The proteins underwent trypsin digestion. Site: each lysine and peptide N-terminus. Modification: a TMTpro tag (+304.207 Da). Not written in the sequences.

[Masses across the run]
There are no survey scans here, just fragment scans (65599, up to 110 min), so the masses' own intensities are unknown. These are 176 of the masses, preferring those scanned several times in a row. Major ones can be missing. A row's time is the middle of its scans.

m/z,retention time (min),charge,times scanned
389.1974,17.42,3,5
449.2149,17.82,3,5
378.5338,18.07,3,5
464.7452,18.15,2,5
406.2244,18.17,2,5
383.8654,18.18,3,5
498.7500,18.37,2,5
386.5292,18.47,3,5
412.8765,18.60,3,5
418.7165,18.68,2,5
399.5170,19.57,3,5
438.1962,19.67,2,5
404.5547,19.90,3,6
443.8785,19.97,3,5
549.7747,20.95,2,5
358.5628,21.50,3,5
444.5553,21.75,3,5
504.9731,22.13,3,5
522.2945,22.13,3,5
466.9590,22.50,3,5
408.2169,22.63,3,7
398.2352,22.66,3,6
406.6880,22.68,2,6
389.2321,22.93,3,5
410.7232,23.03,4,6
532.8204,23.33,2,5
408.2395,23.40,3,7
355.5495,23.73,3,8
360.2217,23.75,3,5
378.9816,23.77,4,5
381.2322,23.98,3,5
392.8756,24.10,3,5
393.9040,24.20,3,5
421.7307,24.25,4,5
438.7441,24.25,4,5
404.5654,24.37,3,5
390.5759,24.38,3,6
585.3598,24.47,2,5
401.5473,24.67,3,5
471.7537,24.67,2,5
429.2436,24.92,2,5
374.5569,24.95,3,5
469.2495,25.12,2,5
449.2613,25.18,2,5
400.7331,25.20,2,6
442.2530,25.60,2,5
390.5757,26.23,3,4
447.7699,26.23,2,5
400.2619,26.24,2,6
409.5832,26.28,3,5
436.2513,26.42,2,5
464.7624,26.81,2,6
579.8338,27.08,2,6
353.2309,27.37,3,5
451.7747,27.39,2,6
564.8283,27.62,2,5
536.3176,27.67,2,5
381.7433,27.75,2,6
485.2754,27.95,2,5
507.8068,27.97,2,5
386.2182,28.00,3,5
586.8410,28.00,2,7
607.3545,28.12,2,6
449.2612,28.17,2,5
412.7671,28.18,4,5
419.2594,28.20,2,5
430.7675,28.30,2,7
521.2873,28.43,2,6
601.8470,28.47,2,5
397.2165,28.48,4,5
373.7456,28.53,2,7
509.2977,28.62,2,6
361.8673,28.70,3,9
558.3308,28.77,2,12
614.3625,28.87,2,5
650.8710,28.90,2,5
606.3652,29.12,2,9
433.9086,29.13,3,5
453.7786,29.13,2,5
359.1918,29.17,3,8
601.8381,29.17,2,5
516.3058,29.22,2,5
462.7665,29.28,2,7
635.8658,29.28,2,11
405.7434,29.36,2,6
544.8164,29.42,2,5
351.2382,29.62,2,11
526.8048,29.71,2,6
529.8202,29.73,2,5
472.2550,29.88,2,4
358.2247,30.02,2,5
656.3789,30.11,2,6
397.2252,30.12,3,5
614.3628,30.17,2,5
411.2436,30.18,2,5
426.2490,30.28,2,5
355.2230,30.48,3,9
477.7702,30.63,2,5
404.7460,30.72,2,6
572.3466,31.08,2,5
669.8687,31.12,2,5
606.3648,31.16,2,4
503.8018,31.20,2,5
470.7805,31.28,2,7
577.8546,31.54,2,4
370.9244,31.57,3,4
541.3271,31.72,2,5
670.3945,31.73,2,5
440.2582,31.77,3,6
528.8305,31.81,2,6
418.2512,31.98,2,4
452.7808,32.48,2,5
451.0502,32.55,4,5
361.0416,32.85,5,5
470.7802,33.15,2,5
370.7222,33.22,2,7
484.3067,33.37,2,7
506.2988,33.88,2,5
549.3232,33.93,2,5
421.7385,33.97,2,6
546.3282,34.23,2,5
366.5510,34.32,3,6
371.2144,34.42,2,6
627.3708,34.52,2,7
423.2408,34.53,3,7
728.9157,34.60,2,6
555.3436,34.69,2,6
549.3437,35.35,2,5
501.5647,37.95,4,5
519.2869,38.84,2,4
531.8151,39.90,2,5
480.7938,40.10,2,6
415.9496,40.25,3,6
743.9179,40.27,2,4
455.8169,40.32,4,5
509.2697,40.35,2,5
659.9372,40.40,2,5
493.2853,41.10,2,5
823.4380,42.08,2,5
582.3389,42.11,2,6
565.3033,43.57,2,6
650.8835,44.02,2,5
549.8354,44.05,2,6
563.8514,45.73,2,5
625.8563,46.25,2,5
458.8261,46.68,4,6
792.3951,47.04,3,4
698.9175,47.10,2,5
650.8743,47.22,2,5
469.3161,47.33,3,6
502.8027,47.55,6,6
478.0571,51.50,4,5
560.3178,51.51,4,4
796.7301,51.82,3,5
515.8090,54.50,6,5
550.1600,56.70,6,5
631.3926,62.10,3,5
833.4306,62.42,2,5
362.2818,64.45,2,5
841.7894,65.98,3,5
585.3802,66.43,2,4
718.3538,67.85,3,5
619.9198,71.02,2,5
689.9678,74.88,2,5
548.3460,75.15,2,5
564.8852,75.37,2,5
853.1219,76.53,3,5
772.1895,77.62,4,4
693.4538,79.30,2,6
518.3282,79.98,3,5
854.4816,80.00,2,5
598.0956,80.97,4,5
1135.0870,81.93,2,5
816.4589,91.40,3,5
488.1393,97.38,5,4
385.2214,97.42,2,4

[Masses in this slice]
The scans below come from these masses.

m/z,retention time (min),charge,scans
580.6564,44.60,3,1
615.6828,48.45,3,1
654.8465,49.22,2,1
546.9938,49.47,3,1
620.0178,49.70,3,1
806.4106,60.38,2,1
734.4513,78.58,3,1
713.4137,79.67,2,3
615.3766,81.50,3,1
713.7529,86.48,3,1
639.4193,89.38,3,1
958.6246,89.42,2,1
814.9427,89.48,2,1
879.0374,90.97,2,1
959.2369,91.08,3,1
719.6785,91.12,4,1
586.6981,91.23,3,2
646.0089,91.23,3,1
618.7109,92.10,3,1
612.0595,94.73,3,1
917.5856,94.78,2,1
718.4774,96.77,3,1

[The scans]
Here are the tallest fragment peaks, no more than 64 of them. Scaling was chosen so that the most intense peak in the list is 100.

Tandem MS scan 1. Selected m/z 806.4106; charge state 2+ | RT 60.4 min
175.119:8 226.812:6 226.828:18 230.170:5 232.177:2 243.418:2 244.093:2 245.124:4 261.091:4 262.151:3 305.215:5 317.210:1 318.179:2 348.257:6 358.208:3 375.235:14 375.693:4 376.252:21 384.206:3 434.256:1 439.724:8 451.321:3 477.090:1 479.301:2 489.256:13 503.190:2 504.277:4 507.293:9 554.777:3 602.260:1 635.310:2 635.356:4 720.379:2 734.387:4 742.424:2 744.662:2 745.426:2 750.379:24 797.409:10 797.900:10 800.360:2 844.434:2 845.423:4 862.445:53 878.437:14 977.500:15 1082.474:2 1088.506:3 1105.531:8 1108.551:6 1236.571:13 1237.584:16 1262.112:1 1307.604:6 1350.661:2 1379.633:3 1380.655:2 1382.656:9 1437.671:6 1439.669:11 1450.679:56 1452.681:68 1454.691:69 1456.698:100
Candidates, best first:
#1 AMQDQVMELSR: 99%
Fragment ions:
175.119	y1
262.151	y2
375.235	y3
504.277	y4
734.387	y6
862.445	y7
1105.531	y9
1236.571	y10
376.252	b1
507.293	b2
635.356	b3
750.379	b4
878.437	b5
977.500	b6
1108.551	b7
1237.584	b8
1350.661	b9
245.124	y2-NH3
358.208	y3-NH3
844.434	y7-H2O
845.423	y7-NH3
1088.506	y9-NH3
348.257	a1
479.301	a2
797.409	parent-H2O^2+
797.900	parent-NH3^2+
503.190	MQDQ internal
305.215	whole tag

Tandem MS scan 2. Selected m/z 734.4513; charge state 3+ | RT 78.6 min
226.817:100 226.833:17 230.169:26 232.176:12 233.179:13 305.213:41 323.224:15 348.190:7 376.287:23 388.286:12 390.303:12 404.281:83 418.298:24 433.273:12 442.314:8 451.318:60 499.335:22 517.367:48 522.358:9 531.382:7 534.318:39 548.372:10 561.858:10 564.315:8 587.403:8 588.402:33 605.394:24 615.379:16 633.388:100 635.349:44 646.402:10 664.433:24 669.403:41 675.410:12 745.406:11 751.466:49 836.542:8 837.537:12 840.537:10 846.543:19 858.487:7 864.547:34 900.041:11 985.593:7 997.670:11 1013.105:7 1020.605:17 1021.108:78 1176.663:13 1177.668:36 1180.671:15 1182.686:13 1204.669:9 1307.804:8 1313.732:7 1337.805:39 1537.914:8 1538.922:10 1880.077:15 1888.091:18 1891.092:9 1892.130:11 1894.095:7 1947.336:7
Candidates, best first:
#1 VLFSLPGADNKK: 95%
Fragment ions:
451.318	y1
442.314	y2^2+
997.670	y3
499.335	y3^2+
1337.805	y7
669.403	y7^2+
1537.914	y9
404.281	b1
517.367	b2
664.433	b3
751.466	b4
864.547	b5
846.543	b5-H2O
376.287	a1
348.190	LFS internal
305.213	whole tag
1538.922	y9 M+1

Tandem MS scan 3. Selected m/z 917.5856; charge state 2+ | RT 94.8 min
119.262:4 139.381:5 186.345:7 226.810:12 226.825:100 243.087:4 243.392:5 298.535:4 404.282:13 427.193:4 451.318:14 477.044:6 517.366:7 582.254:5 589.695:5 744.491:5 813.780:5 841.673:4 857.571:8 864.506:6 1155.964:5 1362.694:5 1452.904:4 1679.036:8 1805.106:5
Candidates, best first:
#1 VLINLLENAVK: 99%
Fragment ions:
451.318	y1
864.506	y5
404.282	b1
517.366	b2
744.491	b4
857.571	b5

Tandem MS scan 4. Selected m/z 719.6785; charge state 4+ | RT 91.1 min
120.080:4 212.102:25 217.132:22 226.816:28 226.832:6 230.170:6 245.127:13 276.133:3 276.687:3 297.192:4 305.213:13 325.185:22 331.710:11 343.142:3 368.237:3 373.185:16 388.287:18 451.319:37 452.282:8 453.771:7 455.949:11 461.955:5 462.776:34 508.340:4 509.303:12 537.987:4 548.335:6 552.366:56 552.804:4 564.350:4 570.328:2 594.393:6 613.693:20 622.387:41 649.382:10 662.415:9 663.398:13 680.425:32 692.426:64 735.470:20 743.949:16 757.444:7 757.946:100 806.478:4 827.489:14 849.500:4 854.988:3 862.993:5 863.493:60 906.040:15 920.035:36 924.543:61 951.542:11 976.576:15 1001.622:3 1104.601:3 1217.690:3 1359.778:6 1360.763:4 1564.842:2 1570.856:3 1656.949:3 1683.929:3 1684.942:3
Candidates, best first:
#1 FGLLTDKMPNLLPFQTK: 99%
Fragment ions:
451.319	y1
552.366	y2
276.687	y2^2+
680.425	y3
827.489	y4
924.543	y5
462.776	y5^2+
452.282	b1
509.303	b2
622.387	b3
735.470	b4
951.542	b6
692.426	b7^2+
757.946	b8^2+
806.478	b9^2+
863.493	b10^2+
920.035	b11^2+
976.576	b12^2+
662.415	y3-H2O
663.398	y3-NH3
331.710	y3-H2O^2+
453.771	y5-H2O^2+
854.988	b10-NH3^2+
594.393	a3
212.102	PN internal
217.132	PF-CO internal
245.127	PF internal
276.133	FQ internal
325.185	PNL internal
343.142	MPN internal
373.185	PFQ internal
548.335	DK internal
564.350	KM internal
649.382	TDK internal
120.080	Imm-F
305.213	whole tag

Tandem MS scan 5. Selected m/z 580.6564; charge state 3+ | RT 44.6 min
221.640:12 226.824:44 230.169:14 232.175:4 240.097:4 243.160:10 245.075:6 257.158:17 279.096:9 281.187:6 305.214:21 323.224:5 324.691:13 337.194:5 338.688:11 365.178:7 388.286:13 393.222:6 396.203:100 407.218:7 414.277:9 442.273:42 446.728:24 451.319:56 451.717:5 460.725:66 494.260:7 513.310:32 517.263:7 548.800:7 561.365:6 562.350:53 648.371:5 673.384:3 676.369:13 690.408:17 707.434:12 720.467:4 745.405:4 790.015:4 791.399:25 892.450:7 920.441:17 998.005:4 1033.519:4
Candidates, best first:
#1 HAYDELQQK: 99%
Fragment ions:
451.319	y1
707.434	y3
442.273	b1
221.640	b1^2+
513.310	b2
257.158	b2^2+
676.369	b3
338.688	b3^2+
791.399	b4
396.203	b4^2+
920.441	b5
460.725	b5^2+
1033.519	b6
517.263	b6^2+
561.365	y2-H2O
562.350	y2-NH3
690.408	y3-NH3
451.717	b5-H2O^2+
414.277	a1
648.371	a3
892.450	a5
245.075	DE internal
279.096	YD internal
305.214	whole tag

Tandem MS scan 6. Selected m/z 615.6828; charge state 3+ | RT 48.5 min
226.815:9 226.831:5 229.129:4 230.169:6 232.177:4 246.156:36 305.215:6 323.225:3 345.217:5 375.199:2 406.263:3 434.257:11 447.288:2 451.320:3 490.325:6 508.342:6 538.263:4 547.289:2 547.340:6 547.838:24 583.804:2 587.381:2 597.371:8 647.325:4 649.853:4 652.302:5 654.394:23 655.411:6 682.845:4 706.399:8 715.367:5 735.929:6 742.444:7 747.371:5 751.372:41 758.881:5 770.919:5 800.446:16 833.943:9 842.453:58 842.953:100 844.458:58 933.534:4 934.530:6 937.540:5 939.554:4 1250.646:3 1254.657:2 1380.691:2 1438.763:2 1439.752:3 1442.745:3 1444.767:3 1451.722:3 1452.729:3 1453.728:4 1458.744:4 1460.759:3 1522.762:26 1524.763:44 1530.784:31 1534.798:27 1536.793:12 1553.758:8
Candidates, best first:
#1 EIKDVNYEAR: 99%
Fragment ions:
246.156	y2
375.199	y3
538.263	y4
652.302	y5
751.372	y6
649.853	y8^2+
706.399	y9^2+
434.257	b1
547.340	b2
490.325	b3^2+
547.838	b4^2+
597.371	b5^2+
654.394	b6^2+
735.929	b7^2+
800.446	b8^2+
229.129	y2-NH3
406.263	a1
305.215	whole tag

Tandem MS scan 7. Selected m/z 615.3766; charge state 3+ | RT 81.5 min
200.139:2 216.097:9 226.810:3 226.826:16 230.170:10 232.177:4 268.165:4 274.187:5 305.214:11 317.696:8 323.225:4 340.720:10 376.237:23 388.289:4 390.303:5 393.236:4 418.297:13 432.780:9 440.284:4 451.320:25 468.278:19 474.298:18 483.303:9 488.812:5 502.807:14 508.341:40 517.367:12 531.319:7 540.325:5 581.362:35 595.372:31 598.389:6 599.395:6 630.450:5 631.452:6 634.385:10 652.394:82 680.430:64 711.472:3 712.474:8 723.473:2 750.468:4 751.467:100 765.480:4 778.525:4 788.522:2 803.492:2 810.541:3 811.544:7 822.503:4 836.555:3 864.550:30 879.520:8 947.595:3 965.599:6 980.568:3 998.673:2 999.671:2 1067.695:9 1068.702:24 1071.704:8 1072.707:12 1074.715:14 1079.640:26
Candidates, best first:
#1 YIVALTGGIGSGK: 99%
Fragment ions:
451.320	y1
508.341	y2
595.372	y3
652.394	y4
765.480	y5
822.503	y6
879.520	y7
980.568	y8
468.278	b1
581.362	b2
680.430	b3
751.467	b4
864.550	b5
965.599	b6
1079.640	b8
634.385	y4-H2O
317.696	y4-H2O^2+
947.595	b6-H2O
440.284	a1
723.473	a4
836.555	a5
216.097	TGG internal
305.214	whole tag

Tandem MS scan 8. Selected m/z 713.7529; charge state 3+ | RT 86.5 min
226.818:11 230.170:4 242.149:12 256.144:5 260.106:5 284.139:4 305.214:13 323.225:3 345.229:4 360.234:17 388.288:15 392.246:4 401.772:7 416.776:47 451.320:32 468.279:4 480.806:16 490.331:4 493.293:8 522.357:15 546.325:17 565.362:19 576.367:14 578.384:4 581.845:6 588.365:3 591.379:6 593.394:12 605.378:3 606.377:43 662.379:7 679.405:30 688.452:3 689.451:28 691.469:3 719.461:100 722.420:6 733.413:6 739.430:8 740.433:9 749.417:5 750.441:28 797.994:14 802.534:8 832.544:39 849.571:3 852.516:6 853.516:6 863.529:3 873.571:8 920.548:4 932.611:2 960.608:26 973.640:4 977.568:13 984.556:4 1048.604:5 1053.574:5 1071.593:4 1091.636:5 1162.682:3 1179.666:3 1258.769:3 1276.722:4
Candidates, best first:
#1 STLLLQMAGGLANNK: 99%
Fragment ions:
451.320	y1
565.362	y2
679.405	y3
750.441	y4
863.529	y5
920.548	y6
977.568	y7
1048.604	y8
392.246	b1
493.293	b2
606.377	b3
719.461	b4
832.544	b5
960.608	b6
1091.636	b7
1162.682	b8
1276.722	b10
662.379	y3-NH3
733.413	y4-NH3
588.365	b3-H2O
578.384	a3
691.469	a4
932.611	a6
242.149	LQ internal
260.106	QM internal
305.214	whole tag
Probably mixed in: SIALLAMTGKPTSPLGLAAK, 4+, precursor 713.94. Ions: y2 522.357, b3 576.367, y3 593.394, b4 689.451, b5 802.534, b6 873.571, y7 973.640, y10 1258.769

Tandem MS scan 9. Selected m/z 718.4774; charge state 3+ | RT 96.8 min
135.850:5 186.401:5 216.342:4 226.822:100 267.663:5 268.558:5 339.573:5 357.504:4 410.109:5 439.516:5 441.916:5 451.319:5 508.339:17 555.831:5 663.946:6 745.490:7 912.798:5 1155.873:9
Candidates, best first: none found

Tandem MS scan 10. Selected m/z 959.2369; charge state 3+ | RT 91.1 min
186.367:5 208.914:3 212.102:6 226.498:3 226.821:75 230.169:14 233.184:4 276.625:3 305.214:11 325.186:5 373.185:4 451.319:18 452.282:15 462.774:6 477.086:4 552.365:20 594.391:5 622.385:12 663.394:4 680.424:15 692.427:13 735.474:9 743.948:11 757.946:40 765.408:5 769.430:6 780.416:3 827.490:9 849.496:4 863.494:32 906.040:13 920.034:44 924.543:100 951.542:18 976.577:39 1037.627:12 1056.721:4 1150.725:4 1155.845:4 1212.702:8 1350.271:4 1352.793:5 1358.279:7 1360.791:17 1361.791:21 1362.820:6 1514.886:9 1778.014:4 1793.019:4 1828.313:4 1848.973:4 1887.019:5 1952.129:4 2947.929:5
The same neutral mass as scan 4, at another charge and at about the same time. Shared peaks include scan 4's b11^2+, b12^2+, y1, y2, y3, y4, y5 and y5^2+.
Candidates, best first:
#1 FGLLTDKMPNLLPFQTK: 99%
Fragment ions:
451.319	y1
552.365	y2
680.424	y3
827.490	y4
924.543	y5
462.774	y5^2+
1037.627	y6
1212.702	y16^2+
452.282	b1
622.385	b3
735.474	b4
951.542	b6
692.427	b7^2+
1514.886	b8
757.946	b8^2+
863.494	b10^2+
920.034	b11^2+
1952.129	b12
976.577	b12^2+
663.394	y3-NH3
594.391	a3
212.102	PN internal
325.186	PNL internal
373.185	PFQ internal
780.416	TDKM internal
305.214	whole tag

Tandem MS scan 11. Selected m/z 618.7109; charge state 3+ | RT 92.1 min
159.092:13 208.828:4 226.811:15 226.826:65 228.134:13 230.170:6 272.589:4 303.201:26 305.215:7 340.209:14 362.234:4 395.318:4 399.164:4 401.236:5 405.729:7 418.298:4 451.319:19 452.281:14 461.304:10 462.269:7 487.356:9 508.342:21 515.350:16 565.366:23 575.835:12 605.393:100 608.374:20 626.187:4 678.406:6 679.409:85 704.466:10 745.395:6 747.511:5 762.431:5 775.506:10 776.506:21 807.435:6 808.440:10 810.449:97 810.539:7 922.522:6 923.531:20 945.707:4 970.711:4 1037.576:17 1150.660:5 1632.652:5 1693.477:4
Candidates, best first:
#1 GVFAMLNLVPGK: 99%
Fragment ions:
451.319	y1
508.342	y2
605.393	y3
303.201	y3^2+
704.466	y4
362.234	b1
461.304	b2
608.374	b3
679.409	b4
810.449	b5
923.531	b6
1037.576	b7
1150.660	b8
228.134	LN internal
305.215	whole tag

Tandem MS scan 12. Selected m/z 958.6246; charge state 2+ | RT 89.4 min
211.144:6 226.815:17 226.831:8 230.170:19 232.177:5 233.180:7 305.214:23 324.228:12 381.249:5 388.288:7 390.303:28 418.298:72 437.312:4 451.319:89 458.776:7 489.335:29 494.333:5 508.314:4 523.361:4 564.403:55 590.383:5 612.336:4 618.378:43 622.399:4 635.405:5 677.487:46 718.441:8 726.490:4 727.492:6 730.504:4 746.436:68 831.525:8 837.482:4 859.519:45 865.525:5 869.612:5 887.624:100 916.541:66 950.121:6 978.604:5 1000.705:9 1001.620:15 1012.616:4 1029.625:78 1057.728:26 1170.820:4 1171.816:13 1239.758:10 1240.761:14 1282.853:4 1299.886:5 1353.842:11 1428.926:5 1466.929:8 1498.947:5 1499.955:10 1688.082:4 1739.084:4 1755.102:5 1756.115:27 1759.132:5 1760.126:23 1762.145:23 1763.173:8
Candidates, best first:
#1 IAEQIGLPIIIK: 99%
Fragment ions:
451.319	y1
564.403	y2
677.487	y3
887.624	y5
1000.705	y6
1057.728	y7
1170.820	y8
1498.947	y11
418.298	b1
489.335	b2
618.378	b3
746.436	b4
859.519	b5
916.541	b6
1029.625	b7
1239.758	b9
390.303	a1
590.383	a3
718.441	a4
831.525	a5
211.144	LP internal
324.228	LPI internal
381.249	IGLP internal
437.312	LPII internal
305.214	whole tag
1240.761	b9 M+1

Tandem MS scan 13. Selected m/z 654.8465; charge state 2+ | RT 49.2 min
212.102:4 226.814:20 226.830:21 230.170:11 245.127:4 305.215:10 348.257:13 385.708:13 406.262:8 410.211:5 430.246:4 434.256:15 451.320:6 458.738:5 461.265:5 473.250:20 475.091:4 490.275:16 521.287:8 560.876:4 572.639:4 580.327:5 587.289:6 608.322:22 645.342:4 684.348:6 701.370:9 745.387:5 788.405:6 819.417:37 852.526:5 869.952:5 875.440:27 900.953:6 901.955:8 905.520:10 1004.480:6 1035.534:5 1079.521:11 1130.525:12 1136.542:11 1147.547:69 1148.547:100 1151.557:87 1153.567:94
Candidates, best first:
#1 ESSPNPFAR: 98%
Fragment ions:
490.275	y4
701.370	y6
788.405	y7
875.440	y8
434.256	b1
521.287	b2
608.322	b3
819.417	b5
473.250	y4-NH3
587.289	y5-NH3
684.348	y6-NH3
385.708	y7-H2O^2+
406.262	a1
580.327	a3
305.215	whole tag

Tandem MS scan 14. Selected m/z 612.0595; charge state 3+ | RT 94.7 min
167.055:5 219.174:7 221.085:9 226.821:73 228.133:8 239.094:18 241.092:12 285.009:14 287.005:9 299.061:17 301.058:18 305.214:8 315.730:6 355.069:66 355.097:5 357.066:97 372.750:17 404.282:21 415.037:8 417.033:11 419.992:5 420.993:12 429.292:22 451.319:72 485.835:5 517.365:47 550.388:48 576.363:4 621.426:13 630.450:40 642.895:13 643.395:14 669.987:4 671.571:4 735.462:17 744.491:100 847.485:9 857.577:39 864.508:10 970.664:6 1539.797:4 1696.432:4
Same neutral mass as scan 3, in a different charge state and at about the same time. The peaks in common include that scan's b1, b2, b4, b5, y1 and y5.
Candidates, best first:
#1 VLINLLENAVK: 99%
Fragment ions:
451.319	y1
550.388	y2
621.426	y3
735.462	y4
864.508	y5
404.282	b1
517.365	b2
630.450	b3
744.491	b4
857.577	b5
970.664	b6
847.485	y5-NH3
228.133	IN internal
305.214	whole tag

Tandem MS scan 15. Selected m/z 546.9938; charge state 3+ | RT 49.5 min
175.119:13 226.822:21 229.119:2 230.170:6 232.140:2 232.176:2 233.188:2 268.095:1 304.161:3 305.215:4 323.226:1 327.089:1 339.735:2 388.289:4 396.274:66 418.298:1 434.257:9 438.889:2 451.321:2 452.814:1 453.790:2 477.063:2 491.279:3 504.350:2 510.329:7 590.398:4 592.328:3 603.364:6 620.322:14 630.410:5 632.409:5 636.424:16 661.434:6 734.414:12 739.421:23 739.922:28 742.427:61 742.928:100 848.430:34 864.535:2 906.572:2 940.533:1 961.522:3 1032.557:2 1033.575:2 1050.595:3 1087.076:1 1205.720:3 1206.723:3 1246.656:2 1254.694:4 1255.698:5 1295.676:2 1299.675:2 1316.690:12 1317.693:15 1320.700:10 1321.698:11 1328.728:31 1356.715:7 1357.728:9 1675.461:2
Candidates, best first:
#1 EGEIDIAKR: 99%
Fragment ions:
175.119	y1
339.735	y3^2+
396.274	y4^2+
906.572	y5
453.790	y5^2+
510.329	y6^2+
1205.720	y8
603.364	y8^2+
434.257	b1
491.279	b2
620.322	b3
848.430	b5
961.522	b6
1032.557	b7
590.398	y2-NH3
661.434	y3-NH3
592.328	a3
305.215	whole tag
1206.723	y8 M+1

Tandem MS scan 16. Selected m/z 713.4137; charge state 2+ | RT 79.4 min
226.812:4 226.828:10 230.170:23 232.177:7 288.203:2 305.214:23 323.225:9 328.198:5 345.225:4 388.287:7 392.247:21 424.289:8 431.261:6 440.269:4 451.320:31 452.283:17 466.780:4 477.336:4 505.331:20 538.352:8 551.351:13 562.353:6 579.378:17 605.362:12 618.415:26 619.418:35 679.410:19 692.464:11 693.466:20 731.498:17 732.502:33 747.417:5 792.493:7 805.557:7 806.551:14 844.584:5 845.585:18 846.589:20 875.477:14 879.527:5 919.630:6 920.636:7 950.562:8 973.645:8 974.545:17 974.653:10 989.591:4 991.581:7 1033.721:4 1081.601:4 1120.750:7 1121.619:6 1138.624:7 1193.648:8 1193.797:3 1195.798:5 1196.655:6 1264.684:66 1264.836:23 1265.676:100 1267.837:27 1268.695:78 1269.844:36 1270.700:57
Candidates, best first:
#1 FVQISAMGLR: 90%
Fragment ions:
288.203	y2
345.225	y3
747.417	y7
875.477	y8
974.545	y9
452.283	b1
551.351	b2
679.410	b3
792.493	b4
879.527	b5
950.562	b6
1081.601	b7
1138.624	b8
328.198	y3-NH3
424.289	a1
305.214	whole tag
Probably mixed in: SLLLLQK, 2+, precursor 711.98. Ions: y1 451.320, b2 505.331, y2 579.378, b3 618.415, y3 692.464, b4 731.498, b5 844.584

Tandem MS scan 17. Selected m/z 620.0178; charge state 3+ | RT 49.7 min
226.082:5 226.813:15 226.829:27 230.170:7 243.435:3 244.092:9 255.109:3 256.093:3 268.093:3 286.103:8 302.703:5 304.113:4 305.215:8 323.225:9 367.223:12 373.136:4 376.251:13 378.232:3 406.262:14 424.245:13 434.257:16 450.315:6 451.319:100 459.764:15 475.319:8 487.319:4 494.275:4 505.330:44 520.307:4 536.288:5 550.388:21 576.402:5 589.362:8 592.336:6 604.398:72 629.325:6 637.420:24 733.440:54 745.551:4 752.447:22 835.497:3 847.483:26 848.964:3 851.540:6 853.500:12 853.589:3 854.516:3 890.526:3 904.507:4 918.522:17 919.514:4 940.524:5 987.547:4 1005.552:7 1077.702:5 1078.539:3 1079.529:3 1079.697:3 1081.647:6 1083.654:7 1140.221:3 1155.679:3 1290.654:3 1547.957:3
Candidates, best first:
#1 TVVENASTDSVK: 99%
Fragment ions:
451.319	y1
550.388	y2
637.420	y3
752.447	y4
853.500	y5
940.524	y6
406.262	b1
505.330	b2
604.398	b3
733.440	b4
847.483	b5
918.522	b6
1005.552	b7
487.319	b2-H2O
987.547	b7-H2O
1290.654	b10-H2O
576.402	a3
890.526	a6
226.082	EN-H2O internal
244.092	EN internal
286.103	STD-H2O internal
304.113	STD internal
305.215	whole tag

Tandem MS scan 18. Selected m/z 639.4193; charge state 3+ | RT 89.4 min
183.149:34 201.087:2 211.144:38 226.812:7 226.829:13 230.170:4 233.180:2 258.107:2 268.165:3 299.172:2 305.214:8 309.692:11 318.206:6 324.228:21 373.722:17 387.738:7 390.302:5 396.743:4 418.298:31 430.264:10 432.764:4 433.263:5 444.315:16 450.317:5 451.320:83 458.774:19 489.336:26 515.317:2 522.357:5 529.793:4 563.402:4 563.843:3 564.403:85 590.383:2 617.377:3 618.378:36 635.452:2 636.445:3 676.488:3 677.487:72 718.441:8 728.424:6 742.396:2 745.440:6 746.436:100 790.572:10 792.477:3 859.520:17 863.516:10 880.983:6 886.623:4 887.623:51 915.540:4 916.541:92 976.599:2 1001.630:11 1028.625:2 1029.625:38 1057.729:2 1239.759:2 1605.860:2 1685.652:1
The same neutral mass as scan 12, at another charge and at about the same time. The peaks in common include scan 12's b6, b7, b9, y1, y2, y3, y5 and y7.
Candidates, best first:
#1 IAEQIGLPIIIK: 99%
Fragment ions:
451.320	y1
564.403	y2
677.487	y3
790.572	y4
887.623	y5
444.315	y5^2+
1057.729	y7
418.298	b1
489.336	b2
618.378	b3
746.436	b4
859.520	b5
916.541	b6
1029.625	b7
1239.759	b9
728.424	b4-H2O
390.302	a1
590.383	a3
718.441	a4
1001.630	a7
183.149	LP-CO internal
201.087	AE internal
211.144	LP internal
258.107	EQ internal
268.165	GLP internal
299.172	QIG internal
324.228	LPI internal
305.214	whole tag

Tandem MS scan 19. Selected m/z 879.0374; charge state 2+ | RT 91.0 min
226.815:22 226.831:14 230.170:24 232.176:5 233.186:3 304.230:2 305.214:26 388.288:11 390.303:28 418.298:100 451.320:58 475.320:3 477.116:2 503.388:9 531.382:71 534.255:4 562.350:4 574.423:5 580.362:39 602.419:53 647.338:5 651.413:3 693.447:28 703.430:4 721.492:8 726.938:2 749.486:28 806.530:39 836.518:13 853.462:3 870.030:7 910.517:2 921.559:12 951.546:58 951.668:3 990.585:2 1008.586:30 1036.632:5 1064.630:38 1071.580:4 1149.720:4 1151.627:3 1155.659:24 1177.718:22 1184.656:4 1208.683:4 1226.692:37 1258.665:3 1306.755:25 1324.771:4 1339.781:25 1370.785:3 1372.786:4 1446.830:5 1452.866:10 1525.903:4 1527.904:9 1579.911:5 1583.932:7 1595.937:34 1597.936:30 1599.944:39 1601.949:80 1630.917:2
Candidates, best first:
#1 LIAFSDLLEK: 99%
Fragment ions:
451.320	y1
580.362	y2
693.447	y3
806.530	y4
921.559	y5
1008.586	y6
1155.659	y7
1226.692	y8
1339.781	y9
418.298	b1
531.382	b2
602.419	b3
749.486	b4
836.518	b5
951.546	b6
1064.630	b7
1177.718	b8
1306.755	b9
562.350	y2-H2O
990.585	y6-H2O
1208.683	y8-H2O
390.303	a1
503.388	a2
574.423	a3
721.492	a4
1036.632	a7
1149.720	a8
870.030	parent-H2O^2+
305.214	whole tag

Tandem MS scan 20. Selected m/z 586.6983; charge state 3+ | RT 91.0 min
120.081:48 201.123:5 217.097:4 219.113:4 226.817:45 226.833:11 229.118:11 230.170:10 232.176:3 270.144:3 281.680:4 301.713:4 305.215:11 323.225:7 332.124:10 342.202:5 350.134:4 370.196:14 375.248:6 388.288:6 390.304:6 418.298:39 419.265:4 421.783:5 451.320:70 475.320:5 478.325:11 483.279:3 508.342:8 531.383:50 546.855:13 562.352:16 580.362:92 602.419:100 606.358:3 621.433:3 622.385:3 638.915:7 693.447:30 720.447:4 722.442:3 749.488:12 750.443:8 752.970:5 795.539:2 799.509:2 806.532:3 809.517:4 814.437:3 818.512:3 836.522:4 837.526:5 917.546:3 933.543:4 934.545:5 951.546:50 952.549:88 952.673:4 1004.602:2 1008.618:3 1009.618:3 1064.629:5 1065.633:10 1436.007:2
Candidates, best first:
#1 LIAFSDLLEK isolated at M+1: 99%
Fragment ions:
451.320	y1
580.362	y2
693.447	y3
806.532	y4
418.298	b1
531.383	b2
602.419	b3
749.488	b4
836.522	b5
951.546	b6
1064.629	b7
562.352	y2-H2O
281.680	y2-H2O^2+
818.512	b5-H2O
933.543	b6-H2O
390.304	a1
201.123	DL-CO internal
219.113	AF internal
229.118	DL internal
332.124	FSD-H2O internal
342.202	DLL internal
350.134	FSD internal
120.081	Imm-F
305.215	whole tag
837.526	b5 M+1
934.545	b6-H2O M+1
952.549	b6 M+1
1065.633	b7 M+1

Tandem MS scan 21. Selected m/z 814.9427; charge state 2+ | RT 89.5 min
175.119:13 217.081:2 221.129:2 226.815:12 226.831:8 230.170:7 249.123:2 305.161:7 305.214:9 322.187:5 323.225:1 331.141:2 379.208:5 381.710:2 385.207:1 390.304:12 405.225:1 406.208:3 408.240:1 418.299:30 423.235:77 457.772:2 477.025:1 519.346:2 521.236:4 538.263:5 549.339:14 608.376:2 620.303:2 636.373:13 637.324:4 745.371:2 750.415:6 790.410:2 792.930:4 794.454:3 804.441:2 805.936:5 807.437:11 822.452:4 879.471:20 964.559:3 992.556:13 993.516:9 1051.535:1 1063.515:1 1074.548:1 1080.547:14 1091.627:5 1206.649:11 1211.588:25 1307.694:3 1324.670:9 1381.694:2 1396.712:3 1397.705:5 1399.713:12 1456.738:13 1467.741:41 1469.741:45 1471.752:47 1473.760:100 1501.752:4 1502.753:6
Candidates, best first:
#1 LMSWGLVDTFR: 99%
Fragment ions:
175.119	y1
322.187	y2
423.235	y3
538.263	y4
637.324	y5
750.415	y6
807.437	y7
993.516	y8
1080.547	y9
1211.588	y10
418.299	b1
549.339	b2
636.373	b3
822.452	b4
879.471	b5
992.556	b6
1091.627	b7
1206.649	b8
1307.694	b9
305.161	y2-NH3
405.225	y3-H2O
406.208	y3-NH3
521.236	y4-NH3
620.303	y5-NH3
790.410	y7-NH3
1063.515	y9-NH3
804.441	b4-H2O
390.304	a1
608.376	a3
794.454	a4
964.559	a6
805.936	parent-H2O^2+
217.081	DT internal
221.129	TF-CO internal
249.123	TF internal
331.141	SWG internal
385.207	GLVD internal
305.214	whole tag

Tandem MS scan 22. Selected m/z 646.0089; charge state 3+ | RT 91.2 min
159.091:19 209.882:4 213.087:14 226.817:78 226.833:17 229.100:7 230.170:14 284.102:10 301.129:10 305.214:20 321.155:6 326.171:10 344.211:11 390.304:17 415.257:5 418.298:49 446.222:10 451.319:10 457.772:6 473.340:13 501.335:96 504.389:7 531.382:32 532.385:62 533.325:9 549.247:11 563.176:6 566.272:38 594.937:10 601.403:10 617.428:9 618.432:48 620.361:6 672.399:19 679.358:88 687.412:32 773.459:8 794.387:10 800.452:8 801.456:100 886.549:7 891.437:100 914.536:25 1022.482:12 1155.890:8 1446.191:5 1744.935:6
Candidates, best first:
#1 PVWNLMPDLPMYR: 99%
Fragment ions:
566.272	y4
679.358	y5
794.387	y6
891.437	y7
446.222	y7^2+
1022.482	y8
501.335	b2
687.412	b3
801.456	b4
914.536	b5
321.155	y2-NH3
549.247	y4-NH3
473.340	a2
773.459	a4
886.549	a5
213.087	PD internal
229.100	MP internal
301.129	WN internal
326.171	PDL internal
159.091	Imm-W
305.214	whole tag

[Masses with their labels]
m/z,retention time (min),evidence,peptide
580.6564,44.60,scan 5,HAYDELQQK
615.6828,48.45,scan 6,EIKDVNYEAR
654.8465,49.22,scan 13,ESSPNPFAR
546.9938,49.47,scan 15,EGEIDIAKR
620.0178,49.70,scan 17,TVVENASTDSVK
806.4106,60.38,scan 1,AMQDQVMELSR
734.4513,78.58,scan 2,VLFSLPGADNKK
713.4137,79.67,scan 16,FVQISAMGLR
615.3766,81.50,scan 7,YIVALTGGIGSGK
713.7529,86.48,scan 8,STLLLQMAGGLANNK
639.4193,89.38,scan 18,IAEQIGLPIIIK
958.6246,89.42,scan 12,IAEQIGLPIIIK
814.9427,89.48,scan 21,LMSWGLVDTFR
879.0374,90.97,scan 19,LIAFSDLLEK
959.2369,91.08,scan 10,FGLLTDKMPNLLPFQTK
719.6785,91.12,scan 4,FGLLTDKMPNLLPFQTK
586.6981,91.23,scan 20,LIAFSDLLEK isolated at M+1
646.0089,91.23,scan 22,PVWNLMPDLPMYR
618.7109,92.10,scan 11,GVFAMLNLVPGK
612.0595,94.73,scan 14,VLINLLENAVK
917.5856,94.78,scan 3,VLINLLENAVK
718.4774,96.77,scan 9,unlabelled